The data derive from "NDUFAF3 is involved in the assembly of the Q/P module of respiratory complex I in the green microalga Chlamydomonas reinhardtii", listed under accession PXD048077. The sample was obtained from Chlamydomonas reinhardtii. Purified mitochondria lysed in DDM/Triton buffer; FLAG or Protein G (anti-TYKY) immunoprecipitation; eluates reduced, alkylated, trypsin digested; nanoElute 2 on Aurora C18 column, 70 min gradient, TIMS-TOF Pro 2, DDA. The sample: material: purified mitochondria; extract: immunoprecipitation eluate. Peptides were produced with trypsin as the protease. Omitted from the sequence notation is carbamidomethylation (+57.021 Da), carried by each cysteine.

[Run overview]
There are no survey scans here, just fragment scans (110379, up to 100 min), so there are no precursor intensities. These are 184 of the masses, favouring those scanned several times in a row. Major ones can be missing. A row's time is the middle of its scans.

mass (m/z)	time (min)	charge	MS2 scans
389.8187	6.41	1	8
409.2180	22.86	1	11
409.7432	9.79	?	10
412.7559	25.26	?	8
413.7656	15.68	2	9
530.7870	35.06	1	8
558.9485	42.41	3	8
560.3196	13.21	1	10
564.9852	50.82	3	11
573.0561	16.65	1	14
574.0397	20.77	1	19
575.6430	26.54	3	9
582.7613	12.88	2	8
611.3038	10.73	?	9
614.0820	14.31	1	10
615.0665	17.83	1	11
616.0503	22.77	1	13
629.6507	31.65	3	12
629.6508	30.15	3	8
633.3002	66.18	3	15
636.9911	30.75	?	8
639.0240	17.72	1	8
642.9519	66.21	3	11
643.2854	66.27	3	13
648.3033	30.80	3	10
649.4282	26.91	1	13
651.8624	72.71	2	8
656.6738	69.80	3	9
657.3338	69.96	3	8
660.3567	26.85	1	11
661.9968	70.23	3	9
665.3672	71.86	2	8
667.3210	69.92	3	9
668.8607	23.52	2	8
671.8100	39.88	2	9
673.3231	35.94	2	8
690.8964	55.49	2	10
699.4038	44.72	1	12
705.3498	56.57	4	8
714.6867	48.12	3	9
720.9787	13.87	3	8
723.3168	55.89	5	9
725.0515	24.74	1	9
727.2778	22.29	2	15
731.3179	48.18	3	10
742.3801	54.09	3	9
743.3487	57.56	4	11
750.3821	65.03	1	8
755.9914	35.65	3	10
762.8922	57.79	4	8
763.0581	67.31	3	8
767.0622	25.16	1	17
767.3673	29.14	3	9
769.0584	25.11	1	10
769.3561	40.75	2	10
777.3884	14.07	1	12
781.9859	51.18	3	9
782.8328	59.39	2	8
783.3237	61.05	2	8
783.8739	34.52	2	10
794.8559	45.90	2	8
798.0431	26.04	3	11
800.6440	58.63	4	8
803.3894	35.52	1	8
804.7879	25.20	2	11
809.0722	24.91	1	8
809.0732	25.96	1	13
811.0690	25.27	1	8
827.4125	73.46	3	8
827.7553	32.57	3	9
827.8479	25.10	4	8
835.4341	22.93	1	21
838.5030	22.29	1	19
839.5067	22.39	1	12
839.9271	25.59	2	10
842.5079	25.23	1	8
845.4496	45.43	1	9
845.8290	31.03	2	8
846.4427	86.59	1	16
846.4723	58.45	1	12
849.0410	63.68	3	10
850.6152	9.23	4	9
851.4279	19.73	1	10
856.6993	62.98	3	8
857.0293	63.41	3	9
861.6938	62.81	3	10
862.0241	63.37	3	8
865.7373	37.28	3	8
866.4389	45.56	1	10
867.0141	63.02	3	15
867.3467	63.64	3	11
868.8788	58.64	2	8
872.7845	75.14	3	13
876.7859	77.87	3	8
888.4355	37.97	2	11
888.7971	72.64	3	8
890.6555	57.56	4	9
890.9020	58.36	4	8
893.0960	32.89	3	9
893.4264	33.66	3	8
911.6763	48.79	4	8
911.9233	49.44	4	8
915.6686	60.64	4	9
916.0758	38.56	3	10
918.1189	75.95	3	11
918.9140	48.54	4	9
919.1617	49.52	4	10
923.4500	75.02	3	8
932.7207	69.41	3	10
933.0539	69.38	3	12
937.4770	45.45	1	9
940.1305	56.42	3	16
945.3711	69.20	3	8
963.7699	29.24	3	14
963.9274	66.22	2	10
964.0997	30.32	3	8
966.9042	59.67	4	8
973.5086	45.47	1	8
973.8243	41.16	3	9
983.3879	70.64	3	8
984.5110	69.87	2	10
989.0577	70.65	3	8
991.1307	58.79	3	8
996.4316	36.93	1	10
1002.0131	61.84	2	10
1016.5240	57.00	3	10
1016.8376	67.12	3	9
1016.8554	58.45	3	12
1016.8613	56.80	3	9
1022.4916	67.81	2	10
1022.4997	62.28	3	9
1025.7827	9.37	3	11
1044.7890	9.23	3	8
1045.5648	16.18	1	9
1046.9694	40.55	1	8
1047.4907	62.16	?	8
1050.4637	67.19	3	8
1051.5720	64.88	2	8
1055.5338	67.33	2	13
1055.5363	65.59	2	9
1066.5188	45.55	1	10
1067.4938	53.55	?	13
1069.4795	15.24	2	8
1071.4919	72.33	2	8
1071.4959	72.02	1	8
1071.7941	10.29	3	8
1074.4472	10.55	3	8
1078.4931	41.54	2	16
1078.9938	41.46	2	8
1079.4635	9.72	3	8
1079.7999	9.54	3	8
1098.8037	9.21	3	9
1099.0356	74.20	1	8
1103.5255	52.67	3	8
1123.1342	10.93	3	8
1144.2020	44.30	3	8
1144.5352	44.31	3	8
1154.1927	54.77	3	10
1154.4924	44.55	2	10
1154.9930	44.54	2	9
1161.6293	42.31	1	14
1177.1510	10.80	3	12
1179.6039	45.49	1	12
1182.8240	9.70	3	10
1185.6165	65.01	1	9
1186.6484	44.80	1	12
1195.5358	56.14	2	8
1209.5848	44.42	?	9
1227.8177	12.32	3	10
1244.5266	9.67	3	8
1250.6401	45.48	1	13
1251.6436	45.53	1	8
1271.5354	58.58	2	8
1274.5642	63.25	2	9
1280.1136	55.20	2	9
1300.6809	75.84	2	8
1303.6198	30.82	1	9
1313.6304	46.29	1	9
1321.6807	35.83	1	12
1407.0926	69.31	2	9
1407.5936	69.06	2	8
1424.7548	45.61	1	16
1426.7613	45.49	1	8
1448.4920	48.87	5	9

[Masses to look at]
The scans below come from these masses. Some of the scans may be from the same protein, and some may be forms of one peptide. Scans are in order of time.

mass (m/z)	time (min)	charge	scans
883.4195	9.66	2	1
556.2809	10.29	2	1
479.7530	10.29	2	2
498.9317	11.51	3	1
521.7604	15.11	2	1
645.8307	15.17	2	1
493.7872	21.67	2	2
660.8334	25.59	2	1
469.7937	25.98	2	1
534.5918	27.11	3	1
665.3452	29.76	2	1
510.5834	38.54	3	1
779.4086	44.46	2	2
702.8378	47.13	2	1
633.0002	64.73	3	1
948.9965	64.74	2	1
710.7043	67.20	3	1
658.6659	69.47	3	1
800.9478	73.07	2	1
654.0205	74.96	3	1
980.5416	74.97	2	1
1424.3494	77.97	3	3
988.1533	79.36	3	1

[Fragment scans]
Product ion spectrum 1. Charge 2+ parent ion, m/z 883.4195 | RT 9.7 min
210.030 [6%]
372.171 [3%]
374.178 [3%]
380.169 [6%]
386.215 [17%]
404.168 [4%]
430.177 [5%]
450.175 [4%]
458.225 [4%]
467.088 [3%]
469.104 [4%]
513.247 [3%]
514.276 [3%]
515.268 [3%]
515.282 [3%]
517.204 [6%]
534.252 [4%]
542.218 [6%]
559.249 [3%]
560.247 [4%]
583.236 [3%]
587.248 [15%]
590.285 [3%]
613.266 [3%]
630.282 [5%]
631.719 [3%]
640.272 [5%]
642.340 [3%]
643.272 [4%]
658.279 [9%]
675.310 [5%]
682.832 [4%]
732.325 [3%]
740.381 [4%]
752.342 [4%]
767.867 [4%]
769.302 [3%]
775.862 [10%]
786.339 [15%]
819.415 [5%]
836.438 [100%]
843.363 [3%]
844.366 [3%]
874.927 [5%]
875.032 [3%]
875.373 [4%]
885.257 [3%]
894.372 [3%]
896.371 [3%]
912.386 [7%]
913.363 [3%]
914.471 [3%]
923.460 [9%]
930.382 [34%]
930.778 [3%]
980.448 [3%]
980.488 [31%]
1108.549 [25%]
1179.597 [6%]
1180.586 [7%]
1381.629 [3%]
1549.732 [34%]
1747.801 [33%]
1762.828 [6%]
Peptide call: SEGGAGGAAQGSPPQQGPGR 99%
Protein: Uncharacterized protein (CHLRE_18g749797v5, A0A2K3CNK3)
What each peak is:
- 386.22: y4
- 514.28: y5
- 559.25: a8
- 587.25: b8
- 630.28: a9
- 640.27: b9-H2O
- 642.34: y6
- 658.28: b9
- 682.83: y15^2
- 769.30: b10-NH3
- 786.34: b10
- 819.42: y8-NH3
- 836.44: y8
- 843.36: b11
- 844.37: b11 isotope
- 912.39: b12-H2O
- 913.36: b12-NH3
- 923.46: y9
- 930.38: b12
- 980.49: y10
- 1108.55: y11
- 1179.60: y12
- 1549.73: y18

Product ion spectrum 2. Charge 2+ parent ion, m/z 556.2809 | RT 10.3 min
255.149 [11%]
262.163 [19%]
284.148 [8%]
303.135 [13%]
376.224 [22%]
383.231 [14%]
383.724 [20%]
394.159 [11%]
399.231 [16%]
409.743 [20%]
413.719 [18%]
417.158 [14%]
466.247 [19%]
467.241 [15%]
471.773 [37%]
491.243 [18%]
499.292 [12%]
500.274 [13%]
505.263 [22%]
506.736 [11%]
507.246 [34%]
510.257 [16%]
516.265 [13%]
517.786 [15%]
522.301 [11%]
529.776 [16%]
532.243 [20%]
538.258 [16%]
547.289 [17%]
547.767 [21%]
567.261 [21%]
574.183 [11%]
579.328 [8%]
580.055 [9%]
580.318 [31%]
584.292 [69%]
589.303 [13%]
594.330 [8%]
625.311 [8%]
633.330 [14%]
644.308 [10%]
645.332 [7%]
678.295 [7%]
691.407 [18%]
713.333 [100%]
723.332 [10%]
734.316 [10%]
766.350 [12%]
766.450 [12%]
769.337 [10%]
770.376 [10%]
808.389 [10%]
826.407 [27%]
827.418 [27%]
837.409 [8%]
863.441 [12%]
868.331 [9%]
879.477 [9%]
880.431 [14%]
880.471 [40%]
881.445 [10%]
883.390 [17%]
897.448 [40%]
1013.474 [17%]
Peptide call: VDALEGQHSR 99%
Protein: Uncharacterized protein (CHLRE_18g749797v5, A0A2K3CNK3)
What each peak is:
- 399.23: b4
- 413.72: y7^2
- 506.74: y9^2
- 510.26: b5-H2O
- 547.77: precursor-NH3^2
- 567.26: y5-NH3
- 584.29: y5
- 713.33: b7
- 808.39: y7-H2O
- 826.41: y7
- 880.43: y8-NH3
- 897.45: y8

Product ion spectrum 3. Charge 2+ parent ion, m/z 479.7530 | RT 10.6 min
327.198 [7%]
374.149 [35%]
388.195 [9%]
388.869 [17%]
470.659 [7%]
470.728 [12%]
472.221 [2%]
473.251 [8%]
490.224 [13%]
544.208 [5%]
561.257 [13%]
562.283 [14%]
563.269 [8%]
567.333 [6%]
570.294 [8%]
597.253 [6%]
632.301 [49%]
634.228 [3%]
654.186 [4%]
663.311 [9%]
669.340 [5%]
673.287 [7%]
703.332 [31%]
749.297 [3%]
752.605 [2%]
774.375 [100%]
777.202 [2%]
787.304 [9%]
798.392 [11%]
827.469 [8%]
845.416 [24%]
Peptide call: LAAAAAEGER 99%
Protein: Uncharacterized protein (CHLRE_18g749797v5, A0A2K3CNK3)
What each peak is:
- 327.20: b4
- 472.22: y4-H2O
- 490.22: y4
- 561.26: y5
- 632.30: y6
- 703.33: y7
- 774.38: y8
- 845.42: y9

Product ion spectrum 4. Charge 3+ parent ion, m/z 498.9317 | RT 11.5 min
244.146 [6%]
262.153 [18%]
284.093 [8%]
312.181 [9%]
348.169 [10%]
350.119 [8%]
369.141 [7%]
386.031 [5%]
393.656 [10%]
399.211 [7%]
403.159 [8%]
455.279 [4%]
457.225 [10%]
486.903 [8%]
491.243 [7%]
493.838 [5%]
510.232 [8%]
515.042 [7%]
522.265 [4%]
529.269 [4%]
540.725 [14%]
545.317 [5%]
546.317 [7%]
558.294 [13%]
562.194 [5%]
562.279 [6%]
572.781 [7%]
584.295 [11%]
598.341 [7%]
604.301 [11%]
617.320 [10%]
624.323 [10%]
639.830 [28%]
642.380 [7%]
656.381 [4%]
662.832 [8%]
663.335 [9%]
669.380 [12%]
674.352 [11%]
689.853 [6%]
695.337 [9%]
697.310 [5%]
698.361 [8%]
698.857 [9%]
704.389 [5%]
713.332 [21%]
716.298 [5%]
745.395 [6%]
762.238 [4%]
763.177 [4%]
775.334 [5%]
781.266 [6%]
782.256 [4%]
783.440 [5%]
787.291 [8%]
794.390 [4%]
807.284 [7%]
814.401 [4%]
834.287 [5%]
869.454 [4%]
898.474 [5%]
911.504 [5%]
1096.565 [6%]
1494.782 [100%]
Against scan 2, this peptide measures about 383.23 Da heavier. Recurring here: that scan's y5. Moved by the same mass, divided by the ion's charge: that scan's b7 to 1096.57 (b11 here), y9^2 to 698.36 (y13^2 here).
Peptide call: VAGRVDALEGQHSR 99%
Protein: Uncharacterized protein (CHLRE_18g749797v5, A0A2K3CNK3)
What each peak is:
- 262.15: y2
- 348.17: y6-H2O^2
- 399.21: y3
- 510.23: y4-NH3
- 584.30: y5
- 598.34: b6
- 617.32: b12^2
- 662.83: y12^2
- 663.34: y12^2 isotope
- 669.38: b7
- 689.85: y13-NH3^2
- 698.36: y13^2
- 698.86: y13^2 isotope
- 713.33: y6
- 911.50: b9
- 1096.57: b11
- 1494.78: precursor

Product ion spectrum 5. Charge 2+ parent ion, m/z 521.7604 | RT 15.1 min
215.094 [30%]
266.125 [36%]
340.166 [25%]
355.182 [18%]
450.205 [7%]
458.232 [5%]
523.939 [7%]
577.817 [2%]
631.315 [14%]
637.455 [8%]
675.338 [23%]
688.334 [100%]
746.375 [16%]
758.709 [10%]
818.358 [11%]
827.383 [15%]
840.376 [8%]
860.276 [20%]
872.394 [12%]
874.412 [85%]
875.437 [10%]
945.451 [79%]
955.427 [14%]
Peptide call: PAWGEAAGQR 90%
Protein: Uncharacterized protein (CHLRE_18g749797v5, A0A2K3CNK3)
What each peak is:
- 631.32: y6
- 688.33: y7
- 874.41: y8
- 945.45: y9

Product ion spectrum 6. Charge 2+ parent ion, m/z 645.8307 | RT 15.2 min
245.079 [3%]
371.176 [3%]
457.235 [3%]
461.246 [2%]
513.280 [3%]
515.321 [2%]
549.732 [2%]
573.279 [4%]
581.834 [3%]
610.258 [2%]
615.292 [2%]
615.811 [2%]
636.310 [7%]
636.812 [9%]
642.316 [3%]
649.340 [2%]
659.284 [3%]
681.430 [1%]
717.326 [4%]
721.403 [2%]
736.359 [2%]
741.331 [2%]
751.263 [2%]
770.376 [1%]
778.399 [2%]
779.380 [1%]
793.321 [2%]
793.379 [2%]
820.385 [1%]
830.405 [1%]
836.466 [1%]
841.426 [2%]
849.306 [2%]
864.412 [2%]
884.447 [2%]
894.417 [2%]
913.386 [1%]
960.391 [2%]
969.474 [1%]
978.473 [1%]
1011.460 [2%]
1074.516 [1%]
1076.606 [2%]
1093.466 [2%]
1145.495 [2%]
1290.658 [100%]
Peptide call: RQLDEQAAGFR 90%
Protein: Uncharacterized protein (CHLRE_18g749797v5, A0A2K3CNK3)
What each peak is:
- 513.28: b4
- 642.32: b5
- 649.34: y6
- 770.38: b6
- 778.40: y7
- 841.43: b7
- 969.47: b9
- 1290.66: precursor

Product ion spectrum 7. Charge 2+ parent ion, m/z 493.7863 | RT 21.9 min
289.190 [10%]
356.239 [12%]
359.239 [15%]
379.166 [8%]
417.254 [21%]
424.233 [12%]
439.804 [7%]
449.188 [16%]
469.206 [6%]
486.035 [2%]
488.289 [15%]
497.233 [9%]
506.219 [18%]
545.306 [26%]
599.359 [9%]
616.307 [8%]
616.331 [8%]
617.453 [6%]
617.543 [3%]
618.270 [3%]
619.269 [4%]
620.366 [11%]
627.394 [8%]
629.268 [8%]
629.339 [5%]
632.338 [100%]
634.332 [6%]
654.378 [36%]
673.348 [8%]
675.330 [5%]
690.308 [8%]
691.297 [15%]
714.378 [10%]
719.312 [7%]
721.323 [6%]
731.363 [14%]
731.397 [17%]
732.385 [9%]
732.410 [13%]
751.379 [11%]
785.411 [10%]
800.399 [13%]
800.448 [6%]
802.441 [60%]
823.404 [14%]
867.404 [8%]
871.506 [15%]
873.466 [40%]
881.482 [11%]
Peptide call: LAAVSGELAR 99%
Protein: Uncharacterized protein (CHLRE_18g749797v5, A0A2K3CNK3)
What each peak is:
- 359.24: y3
- 488.29: y4
- 545.31: y5
- 632.34: y6
- 714.38: y7-NH3
- 731.40: y7
- 785.41: y8-NH3
- 802.44: y8
- 873.47: y9

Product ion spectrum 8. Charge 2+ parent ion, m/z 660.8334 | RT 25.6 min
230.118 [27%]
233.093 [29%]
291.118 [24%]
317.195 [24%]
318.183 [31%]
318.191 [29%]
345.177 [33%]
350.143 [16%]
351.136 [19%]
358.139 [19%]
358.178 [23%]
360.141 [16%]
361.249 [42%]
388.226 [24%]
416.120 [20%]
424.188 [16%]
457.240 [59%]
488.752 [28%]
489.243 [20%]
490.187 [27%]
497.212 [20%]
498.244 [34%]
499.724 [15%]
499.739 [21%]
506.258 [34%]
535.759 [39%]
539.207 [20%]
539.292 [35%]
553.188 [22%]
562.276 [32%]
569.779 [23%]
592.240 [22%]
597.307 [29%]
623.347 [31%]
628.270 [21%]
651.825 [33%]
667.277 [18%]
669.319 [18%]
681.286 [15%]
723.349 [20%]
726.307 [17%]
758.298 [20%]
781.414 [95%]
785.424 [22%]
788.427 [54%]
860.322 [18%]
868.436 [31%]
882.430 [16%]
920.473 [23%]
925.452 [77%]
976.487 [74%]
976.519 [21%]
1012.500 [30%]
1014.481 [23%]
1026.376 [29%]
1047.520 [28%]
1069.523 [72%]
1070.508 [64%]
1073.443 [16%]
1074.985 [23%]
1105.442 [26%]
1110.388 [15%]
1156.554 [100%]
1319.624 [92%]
Peptide call: TTAAGMGTELAAAR 90%
Protein: Uncharacterized protein (CHLRE_18g749797v5, A0A2K3CNK3)
What each peak is:
- 317.20: y3
- 345.18: b4
- 388.23: y4
- 488.75: y10^2
- 651.83: precursor-H2O^2
- 788.43: y8
- 976.49: y10
- 1047.52: y11

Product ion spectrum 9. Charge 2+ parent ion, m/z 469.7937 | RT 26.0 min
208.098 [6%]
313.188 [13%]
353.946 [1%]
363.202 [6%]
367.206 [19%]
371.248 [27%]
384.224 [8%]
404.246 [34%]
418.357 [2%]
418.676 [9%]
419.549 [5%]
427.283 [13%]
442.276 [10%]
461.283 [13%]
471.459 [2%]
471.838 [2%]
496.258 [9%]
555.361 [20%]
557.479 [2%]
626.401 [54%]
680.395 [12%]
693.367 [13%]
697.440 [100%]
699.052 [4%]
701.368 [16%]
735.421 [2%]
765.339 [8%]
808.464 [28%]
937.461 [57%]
Peptide call: LQAALAPVR 99%
Protein: Uncharacterized protein (CHLRE_18g749797v5, A0A2K3CNK3)
What each peak is:
- 313.19: b3
- 384.22: b4
- 442.28: y4
- 461.28: precursor-NH3^2
- 555.36: y5
- 626.40: y6
- 697.44: y7
- 808.46: y8-NH3

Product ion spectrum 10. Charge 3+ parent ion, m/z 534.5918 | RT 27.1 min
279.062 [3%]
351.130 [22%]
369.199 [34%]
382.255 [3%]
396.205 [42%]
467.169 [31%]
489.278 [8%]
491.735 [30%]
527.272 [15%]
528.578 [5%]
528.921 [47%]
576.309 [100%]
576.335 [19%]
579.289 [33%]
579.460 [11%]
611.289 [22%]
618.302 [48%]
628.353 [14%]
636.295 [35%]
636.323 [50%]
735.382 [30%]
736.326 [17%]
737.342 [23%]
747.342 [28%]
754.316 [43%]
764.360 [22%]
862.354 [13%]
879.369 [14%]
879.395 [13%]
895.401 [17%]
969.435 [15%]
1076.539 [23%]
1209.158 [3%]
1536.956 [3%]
Peptide call: QQQHLEMMSSLNR 90%
Protein: Uncharacterized protein (CHLRE_18g749797v5, A0A2K3CNK3)
What each peak is:
- 489.28: y4
- 528.58: precursor-H2O^3
- 576.31: y5
- 618.30: b5-NH3
- 737.34: y12^2
- 747.34: b6-NH3
- 764.36: b6
- 895.40: b7

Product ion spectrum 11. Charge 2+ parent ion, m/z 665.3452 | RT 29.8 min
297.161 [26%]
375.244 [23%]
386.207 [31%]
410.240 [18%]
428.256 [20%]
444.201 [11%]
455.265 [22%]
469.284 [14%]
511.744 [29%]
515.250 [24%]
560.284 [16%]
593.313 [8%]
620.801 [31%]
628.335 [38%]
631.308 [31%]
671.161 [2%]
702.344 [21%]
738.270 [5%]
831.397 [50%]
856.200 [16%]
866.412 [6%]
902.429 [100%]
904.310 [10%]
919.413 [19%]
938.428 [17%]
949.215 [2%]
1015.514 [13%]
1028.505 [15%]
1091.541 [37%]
Peptide call: TAAALAEAAEGAAGR 90%
Protein: Uncharacterized protein (CHLRE_18g749797v5, A0A2K3CNK3)
What each peak is:
- 297.16: b4-H2O
- 410.24: b5-H2O
- 428.26: b5
- 560.28: y6
- 628.34: b7
- 631.31: y7
- 702.34: y8
- 831.40: y9
- 902.43: y10
- 1015.51: y11

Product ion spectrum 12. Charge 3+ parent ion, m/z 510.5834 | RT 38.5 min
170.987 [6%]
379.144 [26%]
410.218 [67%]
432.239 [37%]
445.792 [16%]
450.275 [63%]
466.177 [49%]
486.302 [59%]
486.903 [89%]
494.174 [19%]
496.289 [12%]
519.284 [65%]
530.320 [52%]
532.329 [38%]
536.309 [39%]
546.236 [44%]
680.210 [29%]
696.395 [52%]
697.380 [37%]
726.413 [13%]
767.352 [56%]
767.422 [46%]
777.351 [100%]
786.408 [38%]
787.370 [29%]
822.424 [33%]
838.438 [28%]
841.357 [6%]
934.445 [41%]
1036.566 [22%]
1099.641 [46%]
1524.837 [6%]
Peptide call: ACFDPTAAPHMLAK 90%
Protein: Peptidase M48 domain-containing protein (CHLRE_06g306650v5, A0A2K3DRD8)
What each peak is:
- 379.14: b3
- 466.18: a4
- 486.90: y13^3
- 494.17: b4
- 696.40: y6
- 767.42: y7
- 1036.57: y10

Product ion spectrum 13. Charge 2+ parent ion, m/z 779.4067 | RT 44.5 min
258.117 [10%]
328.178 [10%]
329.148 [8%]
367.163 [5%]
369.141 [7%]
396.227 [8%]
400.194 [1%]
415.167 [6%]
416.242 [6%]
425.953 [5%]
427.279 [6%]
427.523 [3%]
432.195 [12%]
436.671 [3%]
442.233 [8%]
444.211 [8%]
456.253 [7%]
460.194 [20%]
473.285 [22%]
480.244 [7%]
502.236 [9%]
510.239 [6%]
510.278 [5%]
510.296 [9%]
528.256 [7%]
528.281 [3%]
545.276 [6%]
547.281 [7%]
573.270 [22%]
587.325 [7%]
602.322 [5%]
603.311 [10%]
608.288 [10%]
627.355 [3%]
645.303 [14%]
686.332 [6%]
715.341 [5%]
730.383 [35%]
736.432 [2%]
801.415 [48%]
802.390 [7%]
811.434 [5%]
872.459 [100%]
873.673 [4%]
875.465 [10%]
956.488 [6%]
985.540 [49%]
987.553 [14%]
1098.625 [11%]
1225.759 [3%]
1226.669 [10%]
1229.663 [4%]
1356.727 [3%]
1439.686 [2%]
Peptide call: AMEGALLAAQEQVAR 99%
Protein: Uncharacterized protein (CHLRE_18g749797v5, A0A2K3CNK3)
What each peak is:
- 329.15: internal AQE
- 456.25: y4-NH3
- 473.29: y4
- 545.28: a6
- 573.27: b6
- 602.32: y5
- 730.38: y6
- 801.42: y7
- 872.46: y8
- 956.49: b10
- 985.54: y9
- 1098.63: y10
- 1226.67: y12

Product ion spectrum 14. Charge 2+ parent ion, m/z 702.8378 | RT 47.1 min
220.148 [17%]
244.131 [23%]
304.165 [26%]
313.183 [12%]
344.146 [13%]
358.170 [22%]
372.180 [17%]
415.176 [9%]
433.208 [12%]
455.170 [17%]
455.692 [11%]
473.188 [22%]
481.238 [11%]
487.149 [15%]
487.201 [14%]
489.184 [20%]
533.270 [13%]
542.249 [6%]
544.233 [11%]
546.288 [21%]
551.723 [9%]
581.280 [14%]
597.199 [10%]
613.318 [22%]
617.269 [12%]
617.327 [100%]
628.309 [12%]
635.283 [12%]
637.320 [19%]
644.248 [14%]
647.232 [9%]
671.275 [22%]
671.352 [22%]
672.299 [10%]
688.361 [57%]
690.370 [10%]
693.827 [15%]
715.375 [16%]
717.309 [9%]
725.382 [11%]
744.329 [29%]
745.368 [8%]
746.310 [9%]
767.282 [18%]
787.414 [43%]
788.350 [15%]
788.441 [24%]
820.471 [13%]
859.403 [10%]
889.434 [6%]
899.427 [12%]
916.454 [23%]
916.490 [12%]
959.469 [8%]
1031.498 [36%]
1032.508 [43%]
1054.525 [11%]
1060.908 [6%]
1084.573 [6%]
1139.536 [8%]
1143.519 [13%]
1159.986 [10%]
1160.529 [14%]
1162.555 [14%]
Peptide call: MLEDEVAALEER 99%
Protein: Uncharacterized protein (CHLRE_18g749797v5, A0A2K3CNK3)
What each peak is:
- 304.17: y2
- 344.15: internal DEV
- 372.18: internal LEE
- 433.21: y3
- 473.19: internal EDEV
- 487.20: internal LEDE
- 546.29: y4
- 617.33: y5
- 628.31: y11-H2O^2
- 637.32: y11^2
- 688.36: y6
- 693.83: precursor-H2O^2
- 717.31: b6
- 788.35: b7
- 859.40: b8
- 916.49: y8
- 1031.50: y9
- 1032.51: y9 isotope
- 1143.52: y10-NH3
- 1160.53: y10

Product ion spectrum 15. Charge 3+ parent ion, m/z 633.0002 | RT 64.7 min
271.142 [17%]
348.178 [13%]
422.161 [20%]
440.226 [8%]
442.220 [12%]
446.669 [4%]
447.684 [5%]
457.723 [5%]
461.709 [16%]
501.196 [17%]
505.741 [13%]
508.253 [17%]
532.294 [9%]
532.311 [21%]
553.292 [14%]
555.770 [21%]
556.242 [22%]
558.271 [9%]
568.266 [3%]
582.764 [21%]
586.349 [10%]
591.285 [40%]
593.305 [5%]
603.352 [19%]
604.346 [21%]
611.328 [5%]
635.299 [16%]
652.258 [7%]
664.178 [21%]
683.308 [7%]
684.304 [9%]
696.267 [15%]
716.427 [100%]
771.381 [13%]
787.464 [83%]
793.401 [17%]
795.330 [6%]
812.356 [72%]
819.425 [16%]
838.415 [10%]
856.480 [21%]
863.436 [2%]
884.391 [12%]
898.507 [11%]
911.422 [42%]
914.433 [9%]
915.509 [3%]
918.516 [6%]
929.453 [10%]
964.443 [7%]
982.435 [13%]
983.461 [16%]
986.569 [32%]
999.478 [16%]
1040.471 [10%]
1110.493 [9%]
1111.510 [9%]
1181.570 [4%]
Peptide call: ADRPQDEVAQAIASALNK 99%
Protein: adenylate kinase (CHLRE_12g557600v5, A0A2K3D5Q3)
What each peak is:
- 271.14: internal AQA
- 440.23: b4
- 532.31: y5
- 555.77: b10^2
- 582.76: b11-NH3^2
- 591.29: b11^2
- 603.35: y6
- 683.31: b6
- 716.43: y7
- 787.46: y8
- 795.33: b7-NH3
- 812.36: b7
- 898.51: y9-NH3
- 911.42: b8
- 915.51: y9
- 964.44: b9-H2O
- 986.57: y10
- 1181.57: b11

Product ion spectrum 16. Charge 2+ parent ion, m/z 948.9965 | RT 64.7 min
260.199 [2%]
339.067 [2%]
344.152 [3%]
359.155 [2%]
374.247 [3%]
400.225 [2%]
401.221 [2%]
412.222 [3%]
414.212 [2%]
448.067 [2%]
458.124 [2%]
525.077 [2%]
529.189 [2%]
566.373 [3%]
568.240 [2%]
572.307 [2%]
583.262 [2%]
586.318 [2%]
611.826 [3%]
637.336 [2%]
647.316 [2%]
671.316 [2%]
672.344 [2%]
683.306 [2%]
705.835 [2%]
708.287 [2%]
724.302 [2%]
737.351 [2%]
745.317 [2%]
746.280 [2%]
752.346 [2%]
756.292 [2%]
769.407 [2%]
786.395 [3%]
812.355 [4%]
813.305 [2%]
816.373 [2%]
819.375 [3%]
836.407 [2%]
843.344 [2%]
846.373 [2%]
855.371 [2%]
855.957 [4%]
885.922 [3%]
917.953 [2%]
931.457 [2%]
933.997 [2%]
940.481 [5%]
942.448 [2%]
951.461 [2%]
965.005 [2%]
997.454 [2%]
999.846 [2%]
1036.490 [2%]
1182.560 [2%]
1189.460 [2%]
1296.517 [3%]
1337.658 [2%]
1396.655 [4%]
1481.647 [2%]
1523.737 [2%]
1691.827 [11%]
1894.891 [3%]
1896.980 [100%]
Peptide call: ADRPQDEVAQAIASALNK 60%
Protein: adenylate kinase (CHLRE_12g557600v5, A0A2K3D5Q3), if the peptide is right
What each peak is:
- 586.32: y6-NH3
- 683.31: b6
- 769.41: y15-NH3^2
- 812.36: b7
- 855.96: y16^2
- 940.48: precursor-NH3^2
- 1523.74: b15
- 1896.98: precursor

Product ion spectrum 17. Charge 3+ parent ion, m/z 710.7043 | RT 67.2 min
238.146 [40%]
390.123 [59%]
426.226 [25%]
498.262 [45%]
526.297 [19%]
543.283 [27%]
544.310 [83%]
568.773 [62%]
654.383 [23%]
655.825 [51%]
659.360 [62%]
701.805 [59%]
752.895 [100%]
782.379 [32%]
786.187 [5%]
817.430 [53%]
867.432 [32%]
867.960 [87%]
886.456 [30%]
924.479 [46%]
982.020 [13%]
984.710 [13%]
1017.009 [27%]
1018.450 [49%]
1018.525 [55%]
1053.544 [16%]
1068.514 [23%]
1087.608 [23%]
Peptide call: PADLTEVSTEALMAEIQRR 90%
Protein: adenylate kinase (CHLRE_12g557600v5, A0A2K3D5Q3)
What each peak is:
- 498.26: b5
- 544.31: y9^2
- 659.36: y11^2
- 867.43: y15^2
- 886.46: y7-NH3
- 1017.01: y18^2
- 1087.61: y9

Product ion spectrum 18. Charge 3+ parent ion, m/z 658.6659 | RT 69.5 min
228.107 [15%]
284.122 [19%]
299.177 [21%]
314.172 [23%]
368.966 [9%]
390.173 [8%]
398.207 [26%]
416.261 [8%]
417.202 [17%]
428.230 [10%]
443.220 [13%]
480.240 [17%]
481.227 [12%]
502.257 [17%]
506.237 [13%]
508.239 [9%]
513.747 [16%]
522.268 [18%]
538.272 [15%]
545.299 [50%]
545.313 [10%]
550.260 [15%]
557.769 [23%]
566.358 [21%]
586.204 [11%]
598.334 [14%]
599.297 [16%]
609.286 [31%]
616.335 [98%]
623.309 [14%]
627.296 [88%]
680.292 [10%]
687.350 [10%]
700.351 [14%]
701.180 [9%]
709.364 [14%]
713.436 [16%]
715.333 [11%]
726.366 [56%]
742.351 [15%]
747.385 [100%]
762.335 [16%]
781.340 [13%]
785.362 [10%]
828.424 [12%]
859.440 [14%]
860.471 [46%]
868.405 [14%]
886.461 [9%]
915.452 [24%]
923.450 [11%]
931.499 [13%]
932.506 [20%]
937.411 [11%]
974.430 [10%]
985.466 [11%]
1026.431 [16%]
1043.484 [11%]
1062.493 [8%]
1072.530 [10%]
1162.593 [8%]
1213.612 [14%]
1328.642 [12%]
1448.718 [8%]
Peptide call: PADLTEVSTEALMAEIQR 99%
Protein: adenylate kinase (CHLRE_12g557600v5, A0A2K3D5Q3)
What each peak is:
- 284.12: b3
- 314.17: internal EAL
- 416.26: y3
- 480.24: b5-H2O
- 522.27: y9-NH3^2
- 545.30: y4
- 598.33: y5-H2O
- 599.30: a6
- 609.29: b6-H2O
- 616.34: y5
- 627.30: b6
- 726.37: b7
- 747.39: y6
- 860.47: y7
- 931.50: y8
- 1043.48: b10

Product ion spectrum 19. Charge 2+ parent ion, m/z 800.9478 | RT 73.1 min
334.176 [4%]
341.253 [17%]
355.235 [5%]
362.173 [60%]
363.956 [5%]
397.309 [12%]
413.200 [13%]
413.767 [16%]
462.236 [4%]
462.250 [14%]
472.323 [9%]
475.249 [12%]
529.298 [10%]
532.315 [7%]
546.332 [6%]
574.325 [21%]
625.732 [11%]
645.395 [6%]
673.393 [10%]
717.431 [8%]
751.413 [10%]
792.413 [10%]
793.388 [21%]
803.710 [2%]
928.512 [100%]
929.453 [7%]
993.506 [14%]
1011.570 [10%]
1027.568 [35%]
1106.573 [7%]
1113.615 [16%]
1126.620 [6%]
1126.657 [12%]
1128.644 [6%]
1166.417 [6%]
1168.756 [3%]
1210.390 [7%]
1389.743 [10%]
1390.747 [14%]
Peptide call: VLN(+0.98)FVVPDSLLVER 65%
Protein: adenylate kinase (CHLRE_12g557600v5, A0A2K3D5Q3), if the peptide is right
What each peak is:
- 362.17: internal N(+0.98)FV
- 475.25: b4
- 546.33: a5
- 574.33: b5
- 645.40: a6
- 673.39: b6
- 751.41: y13^2
- 928.51: y8
- 1027.57: y9
- 1126.66: y10

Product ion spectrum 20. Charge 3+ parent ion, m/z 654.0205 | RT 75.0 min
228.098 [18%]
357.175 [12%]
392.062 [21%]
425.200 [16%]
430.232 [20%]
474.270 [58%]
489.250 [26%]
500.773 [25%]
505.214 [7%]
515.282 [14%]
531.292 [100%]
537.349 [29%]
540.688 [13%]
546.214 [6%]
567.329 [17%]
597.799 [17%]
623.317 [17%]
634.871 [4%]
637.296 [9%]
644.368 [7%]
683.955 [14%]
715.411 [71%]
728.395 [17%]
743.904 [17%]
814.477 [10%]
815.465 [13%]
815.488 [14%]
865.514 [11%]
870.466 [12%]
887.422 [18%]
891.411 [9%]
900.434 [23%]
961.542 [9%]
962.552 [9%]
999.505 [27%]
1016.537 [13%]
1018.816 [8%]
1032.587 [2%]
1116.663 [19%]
Peptide call: VAASSAQLEAAFVALGGELR 90%
Protein: Uncharacterized protein (CHLRE_18g749797v5, A0A2K3CNK3)
What each peak is:
- 357.18: internal LGGE
- 474.27: y4
- 531.29: y5
- 644.37: y6
- 715.41: y7
- 728.40: b8
- 814.48: y8
- 961.54: y9
- 962.55: y9 isotope
- 999.51: b11
- 1032.59: y10

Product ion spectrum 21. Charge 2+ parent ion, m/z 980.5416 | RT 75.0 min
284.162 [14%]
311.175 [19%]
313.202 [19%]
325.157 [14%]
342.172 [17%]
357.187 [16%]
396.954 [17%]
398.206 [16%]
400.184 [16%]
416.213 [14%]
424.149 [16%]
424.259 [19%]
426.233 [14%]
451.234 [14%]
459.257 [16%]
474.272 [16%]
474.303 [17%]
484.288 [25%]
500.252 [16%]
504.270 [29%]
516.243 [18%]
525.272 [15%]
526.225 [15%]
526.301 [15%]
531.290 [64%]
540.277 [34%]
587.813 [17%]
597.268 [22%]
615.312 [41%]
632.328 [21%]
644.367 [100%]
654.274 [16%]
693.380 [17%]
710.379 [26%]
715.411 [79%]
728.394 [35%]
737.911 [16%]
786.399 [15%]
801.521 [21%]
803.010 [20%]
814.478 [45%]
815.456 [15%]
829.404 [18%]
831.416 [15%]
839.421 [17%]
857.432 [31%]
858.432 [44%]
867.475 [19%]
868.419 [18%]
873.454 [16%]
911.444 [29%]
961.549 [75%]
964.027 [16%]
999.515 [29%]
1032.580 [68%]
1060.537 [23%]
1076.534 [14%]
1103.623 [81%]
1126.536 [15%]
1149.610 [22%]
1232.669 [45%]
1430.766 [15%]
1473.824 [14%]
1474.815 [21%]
Same neutral mass as scan 20, in a different charge state and at about the same time. The peaks in common include scan 20's b11, y4, y5, y6, y7, y8, y9 and y10.
Peptide call: VAASSAQLEAAFVALGGELR 90%
Protein: Uncharacterized protein (CHLRE_18g749797v5, A0A2K3CNK3)
What each peak is:
- 311.18: b4-H2O
- 398.21: b5-H2O
- 416.21: b5
- 474.27: y4
- 531.29: y5
- 615.31: b7
- 644.37: y6
- 710.38: b8-H2O
- 715.41: y7
- 728.39: b8
- 814.48: y8
- 839.42: b9-H2O
- 857.43: b9
- 911.44: b10-NH3
- 961.55: y9
- 999.52: b11
- 1032.58: y10
- 1103.62: y11
- 1232.67: y12
- 1473.82: y14
- 1474.82: y14 isotope

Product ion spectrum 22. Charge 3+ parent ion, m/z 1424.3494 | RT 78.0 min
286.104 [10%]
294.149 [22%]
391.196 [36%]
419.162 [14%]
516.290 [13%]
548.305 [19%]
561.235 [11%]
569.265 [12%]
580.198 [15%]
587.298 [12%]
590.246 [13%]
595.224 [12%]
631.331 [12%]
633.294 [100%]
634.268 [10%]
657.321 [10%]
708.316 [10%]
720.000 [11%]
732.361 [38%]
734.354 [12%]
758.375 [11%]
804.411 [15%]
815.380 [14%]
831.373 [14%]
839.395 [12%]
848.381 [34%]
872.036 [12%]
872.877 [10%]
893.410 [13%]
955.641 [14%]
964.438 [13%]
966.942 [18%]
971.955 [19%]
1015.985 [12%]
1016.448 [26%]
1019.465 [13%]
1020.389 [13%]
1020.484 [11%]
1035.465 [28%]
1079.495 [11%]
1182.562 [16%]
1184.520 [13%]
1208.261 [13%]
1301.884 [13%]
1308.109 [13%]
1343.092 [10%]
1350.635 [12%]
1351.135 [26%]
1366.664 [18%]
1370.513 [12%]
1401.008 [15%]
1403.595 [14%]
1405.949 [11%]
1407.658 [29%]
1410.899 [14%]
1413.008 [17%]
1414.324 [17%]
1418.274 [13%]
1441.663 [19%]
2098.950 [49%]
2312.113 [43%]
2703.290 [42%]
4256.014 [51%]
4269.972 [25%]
Peptide call: ADLEAALAAQRSELEAAQEELTEALESGKAAM(+15.99)AQSQDTQR plus an aluminium ion in place of three protons (+23.958 Da), site not determined 40%
Protein: Uncharacterized protein (CHLRE_18g749797v5, A0A2K3CNK3), if the peptide is right
What each peak is:
- 595.22: b6
- 708.32: b7
- 732.36: b14^2
- 734.35: y6
- 1019.47: y19^2
- 1350.64: b13
- 1407.66: y13

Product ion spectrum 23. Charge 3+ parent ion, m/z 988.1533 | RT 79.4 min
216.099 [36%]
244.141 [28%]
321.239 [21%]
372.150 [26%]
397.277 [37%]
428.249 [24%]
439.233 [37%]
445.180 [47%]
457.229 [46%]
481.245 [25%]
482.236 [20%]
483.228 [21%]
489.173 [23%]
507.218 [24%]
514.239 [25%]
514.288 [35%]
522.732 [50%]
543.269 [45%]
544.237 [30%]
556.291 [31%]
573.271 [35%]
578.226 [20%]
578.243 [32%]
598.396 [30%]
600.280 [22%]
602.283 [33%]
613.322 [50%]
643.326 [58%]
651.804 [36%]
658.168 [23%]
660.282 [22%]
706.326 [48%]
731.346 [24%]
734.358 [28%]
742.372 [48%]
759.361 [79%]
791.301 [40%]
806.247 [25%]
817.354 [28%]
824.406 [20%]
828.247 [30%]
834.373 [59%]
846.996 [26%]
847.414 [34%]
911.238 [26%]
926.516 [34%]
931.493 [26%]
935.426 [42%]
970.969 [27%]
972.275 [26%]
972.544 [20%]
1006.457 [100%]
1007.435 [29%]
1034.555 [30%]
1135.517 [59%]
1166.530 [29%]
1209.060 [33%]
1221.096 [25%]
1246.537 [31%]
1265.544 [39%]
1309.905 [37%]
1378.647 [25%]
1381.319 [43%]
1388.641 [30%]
Peptide call: AMESGALVSDEIVIGLIEEATQQAECAK 90%
Protein: adenylate kinase (CHLRE_12g557600v5, A0A2K3D5Q3)
What each peak is:
- 216.10: internal SGA
- 397.28: internal IGLI
- 457.23: internal DEIV
- 489.17: internal QAEC
- 507.22: y4
- 706.33: y6
- 759.36: b8
- 817.35: y7-NH3
- 834.37: y7
- 935.43: y8
- 1006.46: y9
- 1135.52: y10
- 1246.54: y11-H2O

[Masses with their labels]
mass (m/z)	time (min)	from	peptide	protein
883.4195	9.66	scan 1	SEGGAGGAAQGSPPQQGPGR	Uncharacterized protein (A0A2K3CNK3)
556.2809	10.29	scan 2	VDALEGQHSR	Uncharacterized protein (A0A2K3CNK3)
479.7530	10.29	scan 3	LAAAAAEGER	Uncharacterized protein (A0A2K3CNK3)
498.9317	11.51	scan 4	VAGRVDALEGQHSR	Uncharacterized protein (A0A2K3CNK3)
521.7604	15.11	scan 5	PAWGEAAGQR	Uncharacterized protein (A0A2K3CNK3)
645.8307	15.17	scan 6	RQLDEQAAGFR	Uncharacterized protein (A0A2K3CNK3)
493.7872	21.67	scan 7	LAAVSGELAR	Uncharacterized protein (A0A2K3CNK3)
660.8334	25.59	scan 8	TTAAGMGTELAAAR	Uncharacterized protein (A0A2K3CNK3)
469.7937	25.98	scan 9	LQAALAPVR	Uncharacterized protein (A0A2K3CNK3)
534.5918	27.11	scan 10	QQQHLEMMSSLNR	Uncharacterized protein (A0A2K3CNK3)
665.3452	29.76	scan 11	TAAALAEAAEGAAGR	Uncharacterized protein (A0A2K3CNK3)
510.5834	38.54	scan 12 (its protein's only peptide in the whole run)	ACFDPTAAPHMLAK	Peptidase M48 domain-containing protein (A0A2K3DRD8) (rests on one peptide)
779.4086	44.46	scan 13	AMEGALLAAQEQVAR	Uncharacterized protein (A0A2K3CNK3)
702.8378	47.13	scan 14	MLEDEVAALEER	Uncharacterized protein (A0A2K3CNK3)
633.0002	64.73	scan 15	ADRPQDEVAQAIASALNK	adenylate kinase (A0A2K3D5Q3)
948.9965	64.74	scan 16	ADRPQDEVAQAIASALNK (uncertain)	adenylate kinase (A0A2K3D5Q3), if the peptide is right
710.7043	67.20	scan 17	PADLTEVSTEALMAEIQRR	adenylate kinase (A0A2K3D5Q3)
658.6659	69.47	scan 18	PADLTEVSTEALMAEIQR	adenylate kinase (A0A2K3D5Q3)
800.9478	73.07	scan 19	VLN(+0.98)FVVPDSLLVER (uncertain)	adenylate kinase (A0A2K3D5Q3), if the peptide is right
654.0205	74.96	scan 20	VAASSAQLEAAFVALGGELR	Uncharacterized protein (A0A2K3CNK3)
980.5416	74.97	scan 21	VAASSAQLEAAFVALGGELR	Uncharacterized protein (A0A2K3CNK3)
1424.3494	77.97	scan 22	ADLEAALAAQRSELEAAQEELTEALESGKAAM(+15.99)AQSQDTQR + an aluminium ion in place of three protons (+23.958 Da) (site open) (only a guess)	Uncharacterized protein (A0A2K3CNK3), if the peptide is right
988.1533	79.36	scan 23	AMESGALVSDEIVIGLIEEATQQAECAK	adenylate kinase (A0A2K3D5Q3)

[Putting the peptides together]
- Scans 1, 2, 3, 4, 5, 6, 7, 8, 9, 10, 11, 13, 14, 20 and 21: 14 peptides of Uncharacterized protein (CHLRE_18g749797v5, A0A2K3CNK3). These scans cover residues 22-41, 67-76, 213-222, 324-334, 341-353, 446-460, 625-638, 687-695, 738-751, 812-821, 962-973, 985-999 and 1109-1128 of its 1801 residues. Scan 22 may belong here too.
- Scans 15, 17, 18 and 23: 4 peptides of adenylate kinase (CHLRE_12g557600v5, A0A2K3D5Q3). These scans cover residues 2-20, 80-107 and 223-240 of its 240 residues. Scans 16 and 19 may belong here too.